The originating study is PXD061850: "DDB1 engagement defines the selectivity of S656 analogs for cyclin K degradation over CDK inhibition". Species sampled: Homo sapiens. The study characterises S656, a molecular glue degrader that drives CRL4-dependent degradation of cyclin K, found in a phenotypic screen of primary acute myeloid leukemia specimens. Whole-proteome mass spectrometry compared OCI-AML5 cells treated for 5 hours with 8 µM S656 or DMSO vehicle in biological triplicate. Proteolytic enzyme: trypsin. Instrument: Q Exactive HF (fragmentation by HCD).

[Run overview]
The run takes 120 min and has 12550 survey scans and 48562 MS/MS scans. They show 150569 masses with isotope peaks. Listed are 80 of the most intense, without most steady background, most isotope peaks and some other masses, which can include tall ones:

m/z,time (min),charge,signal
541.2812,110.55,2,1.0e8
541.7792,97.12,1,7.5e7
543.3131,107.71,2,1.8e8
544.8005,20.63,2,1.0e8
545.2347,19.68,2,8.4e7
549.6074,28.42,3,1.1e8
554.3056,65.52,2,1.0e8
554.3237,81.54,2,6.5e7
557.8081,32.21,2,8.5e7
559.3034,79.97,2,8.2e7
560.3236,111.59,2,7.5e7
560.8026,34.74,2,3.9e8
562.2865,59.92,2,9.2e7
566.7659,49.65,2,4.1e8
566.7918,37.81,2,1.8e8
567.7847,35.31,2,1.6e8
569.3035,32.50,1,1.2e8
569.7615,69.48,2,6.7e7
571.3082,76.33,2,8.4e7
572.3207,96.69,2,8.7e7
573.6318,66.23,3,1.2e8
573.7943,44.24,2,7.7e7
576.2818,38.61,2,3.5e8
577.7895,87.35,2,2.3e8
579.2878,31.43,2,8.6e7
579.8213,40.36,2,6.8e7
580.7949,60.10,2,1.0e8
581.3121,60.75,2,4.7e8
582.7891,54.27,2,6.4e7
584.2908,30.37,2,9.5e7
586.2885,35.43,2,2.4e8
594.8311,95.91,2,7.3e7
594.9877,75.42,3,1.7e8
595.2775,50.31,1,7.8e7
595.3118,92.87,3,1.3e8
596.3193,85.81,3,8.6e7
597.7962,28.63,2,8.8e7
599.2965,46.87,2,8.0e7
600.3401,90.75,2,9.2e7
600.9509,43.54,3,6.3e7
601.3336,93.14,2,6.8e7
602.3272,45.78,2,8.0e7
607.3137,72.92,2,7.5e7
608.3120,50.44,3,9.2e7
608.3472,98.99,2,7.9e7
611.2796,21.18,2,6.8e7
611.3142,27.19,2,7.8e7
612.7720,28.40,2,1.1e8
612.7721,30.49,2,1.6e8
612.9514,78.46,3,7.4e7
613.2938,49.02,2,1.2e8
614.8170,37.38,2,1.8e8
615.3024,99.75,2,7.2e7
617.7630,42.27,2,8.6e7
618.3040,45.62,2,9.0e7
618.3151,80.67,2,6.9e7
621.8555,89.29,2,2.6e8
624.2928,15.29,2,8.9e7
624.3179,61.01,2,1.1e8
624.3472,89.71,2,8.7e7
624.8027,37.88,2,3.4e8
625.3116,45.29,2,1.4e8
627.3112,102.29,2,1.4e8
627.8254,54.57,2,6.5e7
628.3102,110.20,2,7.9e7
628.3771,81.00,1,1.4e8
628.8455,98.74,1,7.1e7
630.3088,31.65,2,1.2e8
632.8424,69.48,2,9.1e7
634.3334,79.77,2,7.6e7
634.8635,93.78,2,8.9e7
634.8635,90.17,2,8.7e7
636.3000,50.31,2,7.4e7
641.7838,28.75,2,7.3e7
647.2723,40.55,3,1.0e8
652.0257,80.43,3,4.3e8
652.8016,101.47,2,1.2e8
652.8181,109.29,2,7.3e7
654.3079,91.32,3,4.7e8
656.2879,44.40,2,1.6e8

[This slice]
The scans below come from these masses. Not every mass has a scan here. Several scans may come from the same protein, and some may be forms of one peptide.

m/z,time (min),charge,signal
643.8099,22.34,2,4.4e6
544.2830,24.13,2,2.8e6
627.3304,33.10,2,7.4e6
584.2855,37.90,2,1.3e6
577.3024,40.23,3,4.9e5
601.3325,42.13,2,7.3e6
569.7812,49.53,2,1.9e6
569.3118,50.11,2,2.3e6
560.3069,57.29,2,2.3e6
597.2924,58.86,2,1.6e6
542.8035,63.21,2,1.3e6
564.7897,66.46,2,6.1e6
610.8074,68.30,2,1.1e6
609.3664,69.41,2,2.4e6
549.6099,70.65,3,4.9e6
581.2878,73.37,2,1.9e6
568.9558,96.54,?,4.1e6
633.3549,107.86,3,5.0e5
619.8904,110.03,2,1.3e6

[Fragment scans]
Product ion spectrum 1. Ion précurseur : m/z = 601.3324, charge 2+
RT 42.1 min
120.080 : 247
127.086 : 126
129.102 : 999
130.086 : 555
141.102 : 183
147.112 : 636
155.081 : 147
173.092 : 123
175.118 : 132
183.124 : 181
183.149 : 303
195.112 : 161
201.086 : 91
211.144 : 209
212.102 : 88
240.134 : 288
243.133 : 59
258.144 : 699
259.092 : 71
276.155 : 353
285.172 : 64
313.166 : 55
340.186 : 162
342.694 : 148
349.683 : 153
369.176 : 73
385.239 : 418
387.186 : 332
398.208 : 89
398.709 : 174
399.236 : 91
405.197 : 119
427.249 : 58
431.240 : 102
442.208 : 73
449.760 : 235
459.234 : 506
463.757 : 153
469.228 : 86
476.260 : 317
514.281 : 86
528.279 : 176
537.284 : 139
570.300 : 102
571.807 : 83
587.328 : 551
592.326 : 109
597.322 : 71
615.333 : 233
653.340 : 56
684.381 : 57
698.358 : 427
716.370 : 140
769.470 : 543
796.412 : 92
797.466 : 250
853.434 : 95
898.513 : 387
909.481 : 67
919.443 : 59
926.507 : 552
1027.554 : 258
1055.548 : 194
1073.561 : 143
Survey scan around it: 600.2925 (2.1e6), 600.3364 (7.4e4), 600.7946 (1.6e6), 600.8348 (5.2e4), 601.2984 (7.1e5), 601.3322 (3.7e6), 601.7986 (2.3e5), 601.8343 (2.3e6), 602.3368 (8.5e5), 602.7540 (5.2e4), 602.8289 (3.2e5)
Labelled peaks: F immonium (120.080); y1-H2O (129.102); y1-NH3 (130.086); y1 (147.112); b1 (183.124); internal PL-CO (183.149); internal PL (211.144); internal LE (243.133); y2-H2O (258.144); internal EE (259.092); y2 (276.155); b2-NH3 (313.166); internal PLE (340.186); b5²⁺ (342.694); y3-H2O (387.186); b6²⁺ (399.236); y3 (405.197); a3 (431.240); b3-NH3 (442.208); b3 (459.234); b7²⁺ (463.757); internal PLEE (469.228); b8²⁺ (528.279); b4-NH3 (570.300); b4 (587.328); precursor-H2O²⁺ (592.326); y5-H2O (597.322); y5 (615.333); b5 (684.381); a6 (769.470); b6 (797.466); a7 (898.513); b7-NH3 (909.481); b7 (926.507); a8 (1027.554); b8 (1055.548)
Candidates, best first:
1. (+26)-RFEKPLEEK, strong, 90%
Source protein: SERPINE1 mRNA-binding protein 1 (SERBP1, Q8NC51)

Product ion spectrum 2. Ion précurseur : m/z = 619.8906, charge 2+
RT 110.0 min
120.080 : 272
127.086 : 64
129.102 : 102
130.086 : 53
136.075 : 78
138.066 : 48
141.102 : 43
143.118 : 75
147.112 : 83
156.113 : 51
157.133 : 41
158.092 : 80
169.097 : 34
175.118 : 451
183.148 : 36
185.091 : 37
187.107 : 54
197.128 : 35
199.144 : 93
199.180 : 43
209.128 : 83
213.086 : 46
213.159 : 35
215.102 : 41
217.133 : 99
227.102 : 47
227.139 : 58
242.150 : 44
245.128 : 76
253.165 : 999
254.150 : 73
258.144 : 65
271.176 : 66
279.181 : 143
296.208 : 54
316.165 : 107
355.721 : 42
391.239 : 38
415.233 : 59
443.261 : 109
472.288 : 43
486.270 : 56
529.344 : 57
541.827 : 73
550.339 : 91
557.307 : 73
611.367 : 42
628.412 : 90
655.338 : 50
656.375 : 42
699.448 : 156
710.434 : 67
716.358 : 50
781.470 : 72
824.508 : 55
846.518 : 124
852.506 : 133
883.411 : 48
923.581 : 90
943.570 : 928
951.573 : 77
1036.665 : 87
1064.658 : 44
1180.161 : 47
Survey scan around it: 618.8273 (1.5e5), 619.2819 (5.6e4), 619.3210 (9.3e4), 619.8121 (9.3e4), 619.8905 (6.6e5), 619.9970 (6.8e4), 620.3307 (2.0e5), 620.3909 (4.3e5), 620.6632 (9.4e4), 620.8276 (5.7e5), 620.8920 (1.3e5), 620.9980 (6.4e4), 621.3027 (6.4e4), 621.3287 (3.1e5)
Labelled peaks: F immonium (120.080); y1-NH3 (158.092); y1 (175.118); internal VL (213.159); internal PF-CO (217.133); internal AVA (242.150); internal PF (245.128); y2-NH3 (271.176); b2-NH3 (279.181); b2 (296.208); internal PFA (316.165); b6²⁺ (355.721); b7²⁺ (391.239); internal PFAV (415.233); y9²⁺ (472.288); internal PFAVA (486.270); y5 (529.344); y10-NH3²⁺ (541.827); y10²⁺ (550.339); internal PFAVAA (557.307); b5 (611.367); y6 (628.412); y7 (699.448); b6 (710.434); b7 (781.470); a8 (824.508); y8 (846.518); b8 (852.506); a9 (923.581); y9 (943.570); b9 (951.573); a10 (1036.665); b10 (1064.658)
Candidates, best first:
1. (+26)-IRPFAVAAVLR, moderate, 75%
Source protein: Phenylalanine--tRNA ligase beta subunit (FARSB, Q9NSD9), if the peptide is right

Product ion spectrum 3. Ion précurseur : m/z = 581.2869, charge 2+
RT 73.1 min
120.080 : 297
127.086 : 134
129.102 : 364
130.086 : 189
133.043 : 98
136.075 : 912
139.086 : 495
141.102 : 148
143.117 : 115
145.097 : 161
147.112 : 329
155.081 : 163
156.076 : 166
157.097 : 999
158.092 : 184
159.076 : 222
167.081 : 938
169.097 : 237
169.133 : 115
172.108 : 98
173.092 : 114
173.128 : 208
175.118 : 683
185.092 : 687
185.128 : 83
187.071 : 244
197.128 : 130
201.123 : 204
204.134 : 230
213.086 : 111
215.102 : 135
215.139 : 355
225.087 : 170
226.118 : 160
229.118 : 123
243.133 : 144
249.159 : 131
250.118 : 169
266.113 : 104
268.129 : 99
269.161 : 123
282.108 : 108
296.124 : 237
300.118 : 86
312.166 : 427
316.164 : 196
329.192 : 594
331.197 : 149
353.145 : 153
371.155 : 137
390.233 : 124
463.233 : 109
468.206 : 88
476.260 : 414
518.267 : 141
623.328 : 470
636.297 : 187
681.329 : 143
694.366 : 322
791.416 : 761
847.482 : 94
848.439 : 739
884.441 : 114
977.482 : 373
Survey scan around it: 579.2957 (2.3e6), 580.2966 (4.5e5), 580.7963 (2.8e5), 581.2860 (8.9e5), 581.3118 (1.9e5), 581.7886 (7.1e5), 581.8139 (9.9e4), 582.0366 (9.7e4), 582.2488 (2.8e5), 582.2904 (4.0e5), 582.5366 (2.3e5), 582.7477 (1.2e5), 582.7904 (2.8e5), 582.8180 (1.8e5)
Labelled peaks: F immonium (120.080); internal GP-CO (127.086); internal PA-CO (141.102); internal GP (155.081); a2 (157.097); y1-NH3 (158.092); internal EG-CO (159.076); b2-H2O (167.081); internal PA (169.097); y1 (175.118); b2 (185.092); internal EG (187.071); internal GPA (226.118); b3-H2O (296.124); y5²⁺ (312.166); internal PAF (316.164); y3 (329.192); b4-H2O (353.145); b4 (371.155); internal PAFF (463.233); b5 (468.206); y4 (476.260); y5 (623.328); y6 (694.366); y7 (791.416); y8 (848.439); y9 (977.482)
Candidates, best first:
1. (+26)-ASEGPAFFPGR, strong, 85%
Source protein: Phenylalanine--tRNA ligase beta subunit (FARSB, Q9NSD9)

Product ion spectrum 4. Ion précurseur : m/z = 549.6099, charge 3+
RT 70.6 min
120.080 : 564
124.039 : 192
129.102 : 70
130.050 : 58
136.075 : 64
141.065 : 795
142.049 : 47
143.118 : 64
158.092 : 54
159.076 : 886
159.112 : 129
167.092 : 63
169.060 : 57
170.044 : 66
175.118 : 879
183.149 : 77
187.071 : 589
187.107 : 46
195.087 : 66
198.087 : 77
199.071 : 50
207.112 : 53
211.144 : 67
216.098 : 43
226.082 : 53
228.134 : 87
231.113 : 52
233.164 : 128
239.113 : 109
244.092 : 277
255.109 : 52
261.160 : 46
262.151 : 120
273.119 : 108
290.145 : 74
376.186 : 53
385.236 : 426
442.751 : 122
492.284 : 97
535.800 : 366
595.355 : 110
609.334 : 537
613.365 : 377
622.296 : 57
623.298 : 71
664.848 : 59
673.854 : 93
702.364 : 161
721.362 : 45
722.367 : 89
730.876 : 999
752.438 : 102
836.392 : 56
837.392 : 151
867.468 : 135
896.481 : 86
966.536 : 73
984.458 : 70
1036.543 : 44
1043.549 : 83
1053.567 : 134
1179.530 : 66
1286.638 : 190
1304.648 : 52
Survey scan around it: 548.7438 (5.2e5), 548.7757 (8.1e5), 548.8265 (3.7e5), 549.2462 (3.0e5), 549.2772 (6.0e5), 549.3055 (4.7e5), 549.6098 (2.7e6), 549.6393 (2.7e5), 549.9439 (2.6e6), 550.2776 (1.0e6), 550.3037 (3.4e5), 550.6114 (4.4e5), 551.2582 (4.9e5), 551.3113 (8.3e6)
Labelled peaks: F immonium (120.080); y1-NH3 (158.092); a2 (159.076); internal SV-CO (159.112); b2-H2O (169.060); y1 (175.118); internal PI-CO (183.149); b2 (187.071); internal SV (187.107); internal PI (211.144); a3 (216.098); b3-H2O (226.082); b3 (244.092); y2-NH3 (273.119); y2 (290.145); y6²⁺ (385.236); y7²⁺ (442.751); y8²⁺ (492.284); y9²⁺ (535.800); y5-H2O (595.355); y10²⁺ (609.334); y5 (613.365); y11-H2O²⁺ (664.848); y11²⁺ (673.854); y12²⁺ (702.364); y13-NH3²⁺ (722.367); y13²⁺ (730.876); y6-NH3 (752.438); y7-NH3 (867.468); y8-NH3 (966.536); y9-NH3 (1053.567)
Candidates, best first:
1. GEGGEFSVDRPIIDR, very strong, 99%
Source protein: SERPINE1 mRNA-binding protein 1 (SERBP1, Q8NC51)

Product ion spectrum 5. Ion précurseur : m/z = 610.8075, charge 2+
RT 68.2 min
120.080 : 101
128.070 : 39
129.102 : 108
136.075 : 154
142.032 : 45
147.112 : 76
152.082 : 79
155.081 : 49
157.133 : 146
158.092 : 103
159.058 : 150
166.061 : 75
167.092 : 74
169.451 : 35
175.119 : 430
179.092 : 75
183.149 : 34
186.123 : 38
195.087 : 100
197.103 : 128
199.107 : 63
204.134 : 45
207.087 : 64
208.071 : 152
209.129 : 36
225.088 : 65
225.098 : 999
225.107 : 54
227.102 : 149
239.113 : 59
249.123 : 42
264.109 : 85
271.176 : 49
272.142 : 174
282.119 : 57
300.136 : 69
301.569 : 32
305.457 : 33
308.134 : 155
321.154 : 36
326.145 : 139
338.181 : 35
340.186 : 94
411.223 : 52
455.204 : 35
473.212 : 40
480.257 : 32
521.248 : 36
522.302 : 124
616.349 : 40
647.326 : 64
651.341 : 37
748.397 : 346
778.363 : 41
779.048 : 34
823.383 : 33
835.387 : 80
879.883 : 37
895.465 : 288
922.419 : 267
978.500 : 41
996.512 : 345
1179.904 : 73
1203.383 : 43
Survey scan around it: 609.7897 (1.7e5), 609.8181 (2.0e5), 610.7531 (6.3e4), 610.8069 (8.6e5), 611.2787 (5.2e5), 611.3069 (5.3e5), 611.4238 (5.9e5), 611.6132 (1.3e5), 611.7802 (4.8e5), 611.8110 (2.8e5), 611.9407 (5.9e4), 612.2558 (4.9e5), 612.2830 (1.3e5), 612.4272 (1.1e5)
Labelled peaks: F immonium (120.080); Y immonium (136.075); y1-NH3 (158.092); y1 (175.119); a2 (197.103); internal PE-CO (199.107); b2-H2O (207.087); b2 (225.098); internal PE (227.102); internal HT (239.113); internal TF (249.123); b3-H2O (308.134); y2-NH3 (321.154); b3 (326.145); y2 (338.181); internal PEL (340.186); internal PELA (411.223); b4-H2O (455.204); b4 (473.212); y4 (522.302); y5 (651.341); y6 (748.397); y7 (895.465); y8-H2O (978.500); y8 (996.512)
Candidates, best first:
1. SHTFPELAYR, very strong, 99%
Source protein: Phenylalanine--tRNA ligase beta subunit (FARSB, Q9NSD9)

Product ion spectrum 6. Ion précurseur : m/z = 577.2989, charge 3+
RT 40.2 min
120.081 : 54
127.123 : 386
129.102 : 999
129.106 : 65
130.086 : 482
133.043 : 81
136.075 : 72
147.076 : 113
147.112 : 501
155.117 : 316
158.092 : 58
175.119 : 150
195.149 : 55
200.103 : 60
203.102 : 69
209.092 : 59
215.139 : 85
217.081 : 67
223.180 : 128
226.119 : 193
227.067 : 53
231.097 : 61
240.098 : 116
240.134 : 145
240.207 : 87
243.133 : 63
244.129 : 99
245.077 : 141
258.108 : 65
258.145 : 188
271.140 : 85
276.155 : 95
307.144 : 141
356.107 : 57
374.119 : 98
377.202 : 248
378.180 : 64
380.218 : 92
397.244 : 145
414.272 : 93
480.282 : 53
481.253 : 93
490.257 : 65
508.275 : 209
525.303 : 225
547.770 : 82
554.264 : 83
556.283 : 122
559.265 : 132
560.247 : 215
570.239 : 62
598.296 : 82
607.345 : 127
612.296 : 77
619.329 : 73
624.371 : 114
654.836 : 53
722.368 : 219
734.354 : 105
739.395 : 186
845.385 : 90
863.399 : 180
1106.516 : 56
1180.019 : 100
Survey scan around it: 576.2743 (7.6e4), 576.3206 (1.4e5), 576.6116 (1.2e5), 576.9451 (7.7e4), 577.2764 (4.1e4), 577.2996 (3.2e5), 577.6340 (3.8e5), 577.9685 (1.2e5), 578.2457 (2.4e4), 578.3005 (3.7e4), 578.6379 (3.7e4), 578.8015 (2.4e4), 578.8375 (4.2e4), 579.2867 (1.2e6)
Labelled peaks: a1 (127.123); y1-H2O (129.102); y1-NH3 (130.086); y1 (147.112); b1 (155.117); internal TE-CO (203.102); internal IT (215.139); internal ED-CO (217.081); internal ED-H2O (227.067); internal TE (231.097); internal EQ-H2O (240.098); a2 (240.207); internal IE (243.133); internal DK (244.129); internal ED (245.077); internal EQ (258.108); y2-H2O (258.145); y2 (276.155); internal EDE-H2O (356.107); internal EDE (374.119); y3 (377.202); b3-NH3 (380.218); b3 (397.244); b8-NH3²⁺ (490.257); b4-NH3 (508.275); b4 (525.303); b9-NH3²⁺ (547.770); b9²⁺ (556.283); b5-NH3 (607.345); b10-NH3²⁺ (612.296); y5 (619.329); b5 (624.371); b6-NH3 (722.368); y6 (734.354); b6 (739.395); y7-H2O (845.385); y7 (863.399); y9 (1106.516)
Candidates, best first:
1. (+26)-KIEQVDKEDEITEK, strong, 90%
Source protein: Nucleolar protein 58 (NOP58, Q9Y2X3)

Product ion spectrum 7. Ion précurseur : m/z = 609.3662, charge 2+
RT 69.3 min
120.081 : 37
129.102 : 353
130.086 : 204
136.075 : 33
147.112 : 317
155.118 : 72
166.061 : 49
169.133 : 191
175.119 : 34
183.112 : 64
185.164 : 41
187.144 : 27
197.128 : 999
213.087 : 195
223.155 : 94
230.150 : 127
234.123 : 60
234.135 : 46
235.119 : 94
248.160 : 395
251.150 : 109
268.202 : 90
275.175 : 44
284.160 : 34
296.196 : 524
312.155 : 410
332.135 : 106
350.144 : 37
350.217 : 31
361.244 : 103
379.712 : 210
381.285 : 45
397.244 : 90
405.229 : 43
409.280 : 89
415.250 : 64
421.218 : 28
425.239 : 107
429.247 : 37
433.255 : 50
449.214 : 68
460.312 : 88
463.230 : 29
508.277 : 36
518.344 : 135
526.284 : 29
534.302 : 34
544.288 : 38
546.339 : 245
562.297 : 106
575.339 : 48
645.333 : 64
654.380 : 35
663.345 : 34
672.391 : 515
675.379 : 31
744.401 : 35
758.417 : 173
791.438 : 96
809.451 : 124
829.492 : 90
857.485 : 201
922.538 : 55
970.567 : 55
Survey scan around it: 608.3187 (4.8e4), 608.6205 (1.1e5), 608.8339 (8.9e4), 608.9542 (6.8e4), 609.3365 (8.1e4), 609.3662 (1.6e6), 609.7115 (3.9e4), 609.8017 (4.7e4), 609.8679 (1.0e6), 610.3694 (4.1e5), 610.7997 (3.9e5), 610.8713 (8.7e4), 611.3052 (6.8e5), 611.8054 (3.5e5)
Labelled peaks: y1-H2O (129.102); y1-NH3 (130.086); y1 (147.112); a2 (169.133); b2 (197.128); internal PD (213.087); internal LH-CO (223.155); y2-H2O (230.150); internal HP (235.119); y2 (248.160); internal LH (251.150); a3 (268.202); b3 (296.196); internal PDV (312.155); internal HPD (350.144); internal VLH (350.217); y3 (361.244); b7²⁺ (379.712); a4 (381.285); y7²⁺ (405.229); b4 (409.280); internal PDVI (425.239); b8²⁺ (429.247); internal HPDV (449.214); y4 (460.312); internal LHPD (463.230); a5 (518.344); internal PDVIT (526.284); b5 (546.339); y5 (575.339); y6-H2O (654.380); y6 (672.391); b7 (758.417); y7-H2O (791.438); y7 (809.451); a8 (829.492); b8 (857.485); y8 (922.538); b9 (970.567)
Candidates, best first:
1. (+26)-LGVLHPDVITK, strong, 90%
Source protein: Phenylalanine--tRNA ligase beta subunit (FARSB, Q9NSD9)

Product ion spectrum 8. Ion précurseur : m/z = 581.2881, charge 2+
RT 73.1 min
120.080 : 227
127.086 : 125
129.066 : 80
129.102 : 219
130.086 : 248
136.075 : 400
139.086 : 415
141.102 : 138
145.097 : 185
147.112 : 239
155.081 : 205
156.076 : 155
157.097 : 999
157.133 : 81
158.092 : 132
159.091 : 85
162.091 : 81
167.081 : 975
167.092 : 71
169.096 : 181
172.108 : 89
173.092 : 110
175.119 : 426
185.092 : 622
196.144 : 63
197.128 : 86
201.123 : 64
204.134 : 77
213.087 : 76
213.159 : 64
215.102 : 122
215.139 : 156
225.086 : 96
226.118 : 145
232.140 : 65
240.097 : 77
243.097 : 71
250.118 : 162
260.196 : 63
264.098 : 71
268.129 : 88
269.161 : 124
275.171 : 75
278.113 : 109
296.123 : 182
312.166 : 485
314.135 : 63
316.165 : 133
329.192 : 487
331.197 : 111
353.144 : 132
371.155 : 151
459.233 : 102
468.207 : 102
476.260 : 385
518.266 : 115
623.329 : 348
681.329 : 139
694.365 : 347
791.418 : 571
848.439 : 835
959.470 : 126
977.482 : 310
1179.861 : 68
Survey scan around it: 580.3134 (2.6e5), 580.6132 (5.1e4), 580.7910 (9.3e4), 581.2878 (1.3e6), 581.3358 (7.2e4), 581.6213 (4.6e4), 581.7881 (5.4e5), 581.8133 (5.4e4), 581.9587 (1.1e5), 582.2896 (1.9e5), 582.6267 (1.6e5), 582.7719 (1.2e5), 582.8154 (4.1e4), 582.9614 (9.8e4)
The same precursor as scan 3 and at about the same time. The peaks in common include scan 3's y3, y4, y5, y5²⁺, y6, y7, y8 and y9.
Labelled peaks: F immonium (120.080); internal GP-CO (127.086); internal PA-CO (141.102); internal GP (155.081); a2 (157.097); y1-NH3 (158.092); b2-H2O (167.081); internal PA (169.096); y1 (175.119); b2 (185.092); internal GPA (226.118); y2 (232.140); b3-H2O (296.123); y5²⁺ (312.166); b3 (314.135); internal PAF (316.165); y3 (329.192); b4-H2O (353.144); b4 (371.155); y4-NH3 (459.233); b5 (468.207); y4 (476.260); y5 (623.329); y6 (694.365); y7 (791.418); y8 (848.439); y9-H2O (959.470); y9 (977.482)
Candidates, best first:
1. (+26)-ASEGPAFFPGR, strong, 85%
Source protein: Phenylalanine--tRNA ligase beta subunit (FARSB, Q9NSD9)

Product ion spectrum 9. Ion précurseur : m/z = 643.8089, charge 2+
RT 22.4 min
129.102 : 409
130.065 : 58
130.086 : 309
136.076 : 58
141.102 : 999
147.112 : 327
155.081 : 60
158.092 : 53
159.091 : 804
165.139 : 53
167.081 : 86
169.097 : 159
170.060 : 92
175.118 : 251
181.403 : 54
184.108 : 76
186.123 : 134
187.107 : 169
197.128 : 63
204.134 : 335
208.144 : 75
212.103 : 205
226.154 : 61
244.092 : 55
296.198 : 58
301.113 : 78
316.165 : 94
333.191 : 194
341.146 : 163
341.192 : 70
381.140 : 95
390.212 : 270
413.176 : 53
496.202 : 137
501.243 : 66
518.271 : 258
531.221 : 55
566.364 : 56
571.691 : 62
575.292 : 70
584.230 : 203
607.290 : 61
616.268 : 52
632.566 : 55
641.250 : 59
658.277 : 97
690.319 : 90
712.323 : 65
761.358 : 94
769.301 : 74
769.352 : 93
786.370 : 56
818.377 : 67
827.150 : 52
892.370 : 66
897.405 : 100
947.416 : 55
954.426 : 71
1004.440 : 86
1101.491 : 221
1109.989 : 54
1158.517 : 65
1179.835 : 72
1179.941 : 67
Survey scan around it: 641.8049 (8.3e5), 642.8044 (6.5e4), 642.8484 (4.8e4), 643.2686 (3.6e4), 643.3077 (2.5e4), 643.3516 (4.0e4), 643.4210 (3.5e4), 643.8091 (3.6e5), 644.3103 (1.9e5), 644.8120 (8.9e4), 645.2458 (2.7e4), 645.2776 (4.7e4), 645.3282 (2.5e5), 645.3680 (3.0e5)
Labelled peaks: none made
Candidates, best first: unidentified

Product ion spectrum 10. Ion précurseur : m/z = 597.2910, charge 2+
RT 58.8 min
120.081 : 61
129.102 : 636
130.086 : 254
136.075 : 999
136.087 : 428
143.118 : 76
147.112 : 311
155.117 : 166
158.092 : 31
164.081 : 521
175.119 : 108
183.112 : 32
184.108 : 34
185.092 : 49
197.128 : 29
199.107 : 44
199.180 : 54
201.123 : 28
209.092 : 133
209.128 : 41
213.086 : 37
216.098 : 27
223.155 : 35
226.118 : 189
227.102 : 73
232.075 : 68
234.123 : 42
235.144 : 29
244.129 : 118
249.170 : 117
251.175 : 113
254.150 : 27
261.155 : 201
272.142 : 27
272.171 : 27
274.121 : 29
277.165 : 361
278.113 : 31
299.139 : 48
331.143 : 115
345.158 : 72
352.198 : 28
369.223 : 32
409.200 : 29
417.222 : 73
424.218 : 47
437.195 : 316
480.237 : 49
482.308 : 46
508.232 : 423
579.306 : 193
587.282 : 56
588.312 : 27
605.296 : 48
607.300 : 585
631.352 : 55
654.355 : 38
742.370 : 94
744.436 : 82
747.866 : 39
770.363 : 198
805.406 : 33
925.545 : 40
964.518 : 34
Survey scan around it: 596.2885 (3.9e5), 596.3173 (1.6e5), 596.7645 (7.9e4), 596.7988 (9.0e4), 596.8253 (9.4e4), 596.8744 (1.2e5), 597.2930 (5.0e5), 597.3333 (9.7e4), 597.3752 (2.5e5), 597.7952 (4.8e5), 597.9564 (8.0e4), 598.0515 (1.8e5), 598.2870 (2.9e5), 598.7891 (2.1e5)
Labelled peaks: y1-H2O (129.102); y1-NH3 (130.086); Y immonium (136.075); a1 (136.087); y1 (147.112); b1 (164.081); internal C(cam)A (232.075); y2-NH3 (244.129); a2 (249.170); y2 (261.155); internal LC(cam) (274.121); b2 (277.165); internal YN (278.113); internal C(cam)AV (331.143); internal LC(cam)A (345.158); a3 (409.200); y3 (424.218); b3 (437.195); a4 (480.237); b4 (508.232); a5 (579.306); y4 (587.282); b5 (607.300); a6 (742.370); b6 (770.363)
Candidates, best first:
1. (+26)-HLC(cam)AVYYNK, strong, 90%
Source protein: Phenylalanine--tRNA ligase beta subunit (FARSB, Q9NSD9)

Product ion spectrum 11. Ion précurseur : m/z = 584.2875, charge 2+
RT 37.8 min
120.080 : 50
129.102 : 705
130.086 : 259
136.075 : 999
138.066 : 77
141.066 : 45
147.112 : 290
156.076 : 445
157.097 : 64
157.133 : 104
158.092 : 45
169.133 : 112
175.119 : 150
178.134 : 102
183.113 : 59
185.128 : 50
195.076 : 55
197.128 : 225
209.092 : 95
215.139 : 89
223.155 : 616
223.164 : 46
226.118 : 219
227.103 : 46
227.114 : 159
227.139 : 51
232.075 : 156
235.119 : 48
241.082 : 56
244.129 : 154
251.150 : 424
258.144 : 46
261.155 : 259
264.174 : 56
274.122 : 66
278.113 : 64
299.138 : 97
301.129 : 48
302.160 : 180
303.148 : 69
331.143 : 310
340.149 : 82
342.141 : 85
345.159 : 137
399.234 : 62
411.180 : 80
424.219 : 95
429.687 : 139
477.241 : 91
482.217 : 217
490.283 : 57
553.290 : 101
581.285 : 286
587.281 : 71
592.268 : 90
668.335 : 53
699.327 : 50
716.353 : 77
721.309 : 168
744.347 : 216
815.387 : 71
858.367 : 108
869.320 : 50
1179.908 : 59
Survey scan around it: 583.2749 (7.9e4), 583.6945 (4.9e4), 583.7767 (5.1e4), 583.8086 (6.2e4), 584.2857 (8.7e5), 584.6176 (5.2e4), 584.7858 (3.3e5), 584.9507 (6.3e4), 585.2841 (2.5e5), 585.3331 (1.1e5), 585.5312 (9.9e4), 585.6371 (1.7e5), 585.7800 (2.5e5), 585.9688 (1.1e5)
Against scan 10, the neutral mass is about 26.01 Da lighter. Shared peaks include scan 10's y1, y2, y3 and y4. Shifted by that mass: that scan's b3 to 411.180, b4 to 482.217, b5 to 581.285, b6 to 744.347.
Labelled peaks: y1-H2O (129.102); y1-NH3 (130.086); Y immonium (136.075); y1 (147.112); a2 (223.155); internal C(cam)A (232.075); y2-NH3 (244.129); b2 (251.150); y2 (261.155); internal LC(cam) (274.122); internal YN (278.113); internal C(cam)AV (331.143); internal LC(cam)A (345.159); b3 (411.180); y3 (424.219); b4 (482.217); a5 (553.290); b5 (581.285); y4 (587.281); a6 (716.353); b6 (744.347)
Candidates, best first:
1. HLC(cam)AVYYNK, very strong, 99%
Source protein: Phenylalanine--tRNA ligase beta subunit (FARSB, Q9NSD9)

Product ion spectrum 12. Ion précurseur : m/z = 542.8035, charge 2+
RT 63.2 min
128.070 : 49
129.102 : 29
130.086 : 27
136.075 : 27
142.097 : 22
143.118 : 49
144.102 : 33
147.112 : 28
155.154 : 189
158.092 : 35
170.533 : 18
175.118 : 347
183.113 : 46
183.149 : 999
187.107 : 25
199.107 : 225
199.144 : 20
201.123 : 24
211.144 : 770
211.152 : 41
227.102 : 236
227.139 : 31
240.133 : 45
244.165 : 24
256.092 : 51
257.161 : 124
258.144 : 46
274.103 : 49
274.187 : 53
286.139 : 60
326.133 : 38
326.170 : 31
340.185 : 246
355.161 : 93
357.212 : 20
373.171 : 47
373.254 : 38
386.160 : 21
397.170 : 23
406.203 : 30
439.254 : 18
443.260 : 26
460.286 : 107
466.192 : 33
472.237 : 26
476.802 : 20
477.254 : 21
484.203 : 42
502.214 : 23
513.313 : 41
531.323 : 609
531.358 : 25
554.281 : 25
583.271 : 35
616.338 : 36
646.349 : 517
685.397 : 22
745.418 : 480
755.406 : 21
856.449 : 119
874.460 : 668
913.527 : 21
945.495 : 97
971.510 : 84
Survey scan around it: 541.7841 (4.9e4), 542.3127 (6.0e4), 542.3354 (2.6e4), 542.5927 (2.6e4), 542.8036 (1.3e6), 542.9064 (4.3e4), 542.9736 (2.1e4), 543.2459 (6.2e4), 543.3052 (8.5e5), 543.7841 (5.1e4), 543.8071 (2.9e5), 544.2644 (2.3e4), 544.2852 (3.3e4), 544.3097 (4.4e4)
Labelled peaks: y1-NH3 (158.092); y1 (175.118); a2 (183.149); internal SV (187.107); internal VV (199.144); b2 (211.144); internal ASV-H2O (240.133); internal DAS-H2O (256.092); y2-NH3 (257.161); internal ASV (258.144); internal DAS (274.103); y2 (274.187); internal VDA (286.139); b3 (340.185); internal ASVV (357.212); internal VDAS (373.171); y3 (373.254); b4 (439.254); y4-NH3 (443.260); y4 (460.286); y5-H2O (513.313); y5 (531.323); b5 (554.281); y6 (646.349); y7 (745.418); y8-H2O (856.449); y8 (874.460); y9 (945.495)
Candidates, best first:
1. (+26)-IAEVDASVVR, strong, 85%
Source protein: Cytochrome b-c1 complex subunit 1, mitochondrial (UQCRC1, P31930)

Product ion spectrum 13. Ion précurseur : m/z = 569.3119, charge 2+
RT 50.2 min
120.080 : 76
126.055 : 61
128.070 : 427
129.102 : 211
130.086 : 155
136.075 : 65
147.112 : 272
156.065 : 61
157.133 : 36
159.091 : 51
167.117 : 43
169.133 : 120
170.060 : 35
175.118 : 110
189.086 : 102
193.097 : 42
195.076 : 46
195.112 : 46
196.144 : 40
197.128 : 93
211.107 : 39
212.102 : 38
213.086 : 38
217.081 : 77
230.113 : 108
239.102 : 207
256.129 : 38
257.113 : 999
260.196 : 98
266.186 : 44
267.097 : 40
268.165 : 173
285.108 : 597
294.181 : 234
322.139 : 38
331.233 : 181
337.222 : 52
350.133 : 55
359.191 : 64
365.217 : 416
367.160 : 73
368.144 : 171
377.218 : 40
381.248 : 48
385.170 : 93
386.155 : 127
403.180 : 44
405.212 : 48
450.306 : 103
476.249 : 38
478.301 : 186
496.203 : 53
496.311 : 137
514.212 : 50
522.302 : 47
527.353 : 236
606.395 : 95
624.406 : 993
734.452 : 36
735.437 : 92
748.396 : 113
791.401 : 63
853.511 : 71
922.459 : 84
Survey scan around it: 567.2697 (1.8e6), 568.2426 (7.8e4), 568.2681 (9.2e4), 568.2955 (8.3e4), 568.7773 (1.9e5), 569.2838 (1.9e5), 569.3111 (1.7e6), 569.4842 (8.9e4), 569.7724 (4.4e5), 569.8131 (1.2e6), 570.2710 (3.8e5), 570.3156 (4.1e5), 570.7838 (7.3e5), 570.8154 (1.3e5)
Labelled peaks: a1 (128.070); y1-H2O (129.102); y1-NH3 (130.086); y1 (147.112); b1 (156.065); internal PP-CO (167.117); internal PV-CO (169.133); internal PP (195.112); internal PV (197.128); internal TQ-H2O (212.102); internal TQ (230.113); a2 (257.113); y2 (260.196); b2-H2O (267.097); internal PVA (268.165); b2 (285.108); internal PPV (294.181); y3 (331.233); internal PPVA (365.217); b3-H2O (368.144); internal PVAL (381.248); b3 (386.155); internal PPVAL (478.301); b4-H2O (496.203); b4 (514.212); y5 (527.353); y6 (624.406); y7-NH3 (735.437); y8 (853.511)
Candidates, best first:
1. (+26)-EETQPPVALK, strong, 90%
Source protein: SERPINE1 mRNA-binding protein 1 (SERBP1, Q8NC51)

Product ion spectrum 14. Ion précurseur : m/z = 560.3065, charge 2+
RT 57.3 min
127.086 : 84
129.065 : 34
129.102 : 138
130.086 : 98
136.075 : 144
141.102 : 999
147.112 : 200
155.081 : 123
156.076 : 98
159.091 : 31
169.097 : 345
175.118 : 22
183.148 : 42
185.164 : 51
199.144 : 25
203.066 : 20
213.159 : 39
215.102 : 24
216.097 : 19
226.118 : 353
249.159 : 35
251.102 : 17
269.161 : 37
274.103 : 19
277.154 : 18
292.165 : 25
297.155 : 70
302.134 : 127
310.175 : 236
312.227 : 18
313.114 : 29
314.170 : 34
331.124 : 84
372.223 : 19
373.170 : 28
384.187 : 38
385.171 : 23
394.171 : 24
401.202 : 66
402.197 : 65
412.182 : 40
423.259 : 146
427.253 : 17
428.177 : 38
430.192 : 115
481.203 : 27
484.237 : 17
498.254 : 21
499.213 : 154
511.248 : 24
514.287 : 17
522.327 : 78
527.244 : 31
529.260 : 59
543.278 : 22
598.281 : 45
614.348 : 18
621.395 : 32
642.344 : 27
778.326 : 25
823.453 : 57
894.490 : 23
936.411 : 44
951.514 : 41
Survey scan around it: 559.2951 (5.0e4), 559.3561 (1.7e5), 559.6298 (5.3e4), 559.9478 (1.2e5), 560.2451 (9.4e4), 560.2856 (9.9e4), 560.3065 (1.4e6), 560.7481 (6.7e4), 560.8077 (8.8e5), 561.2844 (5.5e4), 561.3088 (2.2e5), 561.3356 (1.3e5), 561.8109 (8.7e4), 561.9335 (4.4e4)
Labelled peaks: internal AG (129.065); y1-H2O (129.102); y1-NH3 (130.086); Y immonium (136.075); a2 (141.102); y1 (147.112); b2 (169.097); internal VL-CO (185.164); internal VV (199.144); internal SD (203.066); internal VL (213.159); internal DV (215.102); internal GAS (216.097); b3 (226.118); internal LY-CO (249.159); a4 (269.161); internal ASD (274.103); internal LY (277.154); y2-H2O (292.165); b4 (297.155); internal SDV (302.134); y2 (310.175); internal VVL (312.227); internal DVV (314.170); internal GASD (331.124); internal ASDV (373.170); b5 (384.187); internal SDVV (401.202); y3 (423.259); internal DVVL (427.253); b6-H2O (481.203); b6 (499.213); y4 (522.327); b7 (598.281); y5 (621.395); y7 (823.453); y8 (894.490); y9 (951.514)
Candidates, best first:
1. (+26)-AAGASDVVLYK, strong, 90%
Source protein: Phenylalanine--tRNA ligase beta subunit (FARSB, Q9NSD9)

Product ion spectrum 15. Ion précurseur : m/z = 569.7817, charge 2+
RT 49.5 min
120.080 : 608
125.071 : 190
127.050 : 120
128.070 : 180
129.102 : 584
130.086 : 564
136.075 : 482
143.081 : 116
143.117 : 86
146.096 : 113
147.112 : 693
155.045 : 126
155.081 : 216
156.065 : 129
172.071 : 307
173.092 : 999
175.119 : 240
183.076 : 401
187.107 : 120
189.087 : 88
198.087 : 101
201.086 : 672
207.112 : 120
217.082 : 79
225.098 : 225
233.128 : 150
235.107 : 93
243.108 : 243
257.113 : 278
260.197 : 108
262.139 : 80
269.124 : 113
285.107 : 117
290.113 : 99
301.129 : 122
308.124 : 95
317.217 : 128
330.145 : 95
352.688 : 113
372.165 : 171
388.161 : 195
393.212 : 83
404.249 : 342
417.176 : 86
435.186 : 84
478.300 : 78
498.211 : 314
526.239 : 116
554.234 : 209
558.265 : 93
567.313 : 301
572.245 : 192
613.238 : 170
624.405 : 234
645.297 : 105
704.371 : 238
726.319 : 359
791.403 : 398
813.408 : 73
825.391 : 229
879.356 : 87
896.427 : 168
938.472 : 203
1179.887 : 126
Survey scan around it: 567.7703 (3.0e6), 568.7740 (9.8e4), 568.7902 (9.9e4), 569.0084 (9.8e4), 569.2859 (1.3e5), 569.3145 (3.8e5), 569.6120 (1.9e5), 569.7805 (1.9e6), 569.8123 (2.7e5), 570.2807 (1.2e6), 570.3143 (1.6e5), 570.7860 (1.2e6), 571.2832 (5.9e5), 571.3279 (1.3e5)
Labelled peaks: F immonium (120.080); y1-H2O (129.102); y1-NH3 (130.086); Y immonium (136.075); y1 (147.112); a2 (173.092); b2-H2O (183.076); b2 (201.086); internal SF-CO (207.112); internal SH (225.098); internal SF (235.107); y2 (260.197); internal YSG-H2O (290.113); internal HY (301.129); internal YSG (308.124); y3 (317.217); b3-H2O (330.145); y6²⁺ (352.688); internal FSH (372.165); internal SHY (388.161); y4 (404.249); b4-H2O (417.176); b4 (435.186); b5-H2O (554.234); y5 (567.313); b5 (572.245); y6 (704.371); y7 (791.403); b8 (879.356); y8 (938.472)
Candidates, best first:
1. (+26)-SSFSHYSGLK, strong, 90%
Source protein: SERPINE1 mRNA-binding protein 1 (SERBP1, Q8NC51)

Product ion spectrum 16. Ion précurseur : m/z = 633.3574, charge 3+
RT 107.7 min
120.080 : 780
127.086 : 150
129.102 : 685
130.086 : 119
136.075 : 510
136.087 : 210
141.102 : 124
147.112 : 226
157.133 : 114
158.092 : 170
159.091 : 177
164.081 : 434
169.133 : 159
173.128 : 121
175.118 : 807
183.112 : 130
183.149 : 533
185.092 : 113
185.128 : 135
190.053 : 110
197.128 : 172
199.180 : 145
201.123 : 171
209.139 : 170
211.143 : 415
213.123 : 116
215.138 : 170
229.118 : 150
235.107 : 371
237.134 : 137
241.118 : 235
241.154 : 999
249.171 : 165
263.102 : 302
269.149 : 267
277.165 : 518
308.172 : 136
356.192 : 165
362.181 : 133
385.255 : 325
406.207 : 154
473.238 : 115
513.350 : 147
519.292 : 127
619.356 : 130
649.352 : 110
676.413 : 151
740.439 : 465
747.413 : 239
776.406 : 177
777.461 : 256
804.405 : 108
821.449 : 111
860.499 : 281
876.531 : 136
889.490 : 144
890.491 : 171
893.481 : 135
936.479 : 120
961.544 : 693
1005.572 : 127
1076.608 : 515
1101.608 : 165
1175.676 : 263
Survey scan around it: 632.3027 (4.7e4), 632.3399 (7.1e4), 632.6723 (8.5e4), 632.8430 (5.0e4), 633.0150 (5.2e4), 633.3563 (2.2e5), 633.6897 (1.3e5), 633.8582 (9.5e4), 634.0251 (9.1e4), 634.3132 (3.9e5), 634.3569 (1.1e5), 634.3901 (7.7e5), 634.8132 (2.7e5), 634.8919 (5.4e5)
Labelled peaks: F immonium (120.080); Y immonium (136.075); y1-NH3 (158.092); y1 (175.118); a2 (241.154); b2 (269.149); internal GIH (308.172); y3 (385.255); b4 (473.238); y4 (513.350); y5 (676.413); y6 (777.461); y7 (876.531); b8 (893.481); y8 (1005.572); y9 (1076.608); y10 (1175.676)
Candidates, best first:
1. (+26)-ELFGIHVAEVTYKPLR, strong, 90%
Source protein: Cytosolic iron-sulfur assembly component 3 (CIAO3, Q9H6Q4)

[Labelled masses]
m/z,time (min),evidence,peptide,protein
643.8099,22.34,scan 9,unlabelled,-
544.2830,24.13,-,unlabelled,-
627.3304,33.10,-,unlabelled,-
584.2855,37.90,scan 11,HLC(cam)AVYYNK,FARSB
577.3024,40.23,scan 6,(+26)-KIEQVDKEDEITEK,NOP58
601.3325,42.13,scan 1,(+26)-RFEKPLEEK,SERBP1
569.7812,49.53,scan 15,(+26)-SSFSHYSGLK,SERBP1
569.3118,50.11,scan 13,(+26)-EETQPPVALK,SERBP1
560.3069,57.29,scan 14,(+26)-AAGASDVVLYK,FARSB
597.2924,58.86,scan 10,(+26)-HLC(cam)AVYYNK,FARSB
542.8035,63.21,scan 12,(+26)-IAEVDASVVR,UQCRC1
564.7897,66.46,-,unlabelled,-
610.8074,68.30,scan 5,SHTFPELAYR,FARSB
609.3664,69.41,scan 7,(+26)-LGVLHPDVITK,FARSB
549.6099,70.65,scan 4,GEGGEFSVDRPIIDR,SERBP1
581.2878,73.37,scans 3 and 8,(+26)-ASEGPAFFPGR,FARSB
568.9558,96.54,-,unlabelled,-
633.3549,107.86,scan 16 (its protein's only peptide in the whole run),(+26)-ELFGIHVAEVTYKPLR,CIAO3 (rests on one peptide)
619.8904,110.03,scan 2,(+26)-IRPFAVAAVLR (uncertain),"FARSB, if the peptide is right"

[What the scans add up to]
- Scans 1, 4, 13 and 15: 4 peptides of SERPINE1 mRNA-binding protein 1 (SERBP1, Q8NC51). These scans cover residues 93-102, 137-160 and 202-211 of its 408 residues.
- Scans 3, 5, 7, 8, 10, 11 and 14: 5 peptides of Phenylalanine--tRNA ligase beta subunit (FARSB, Q9NSD9). These scans cover residues 54-64, 296-305, 496-504, 537-547 and 561-571 of its 589 residues. Scan 2 may belong here too.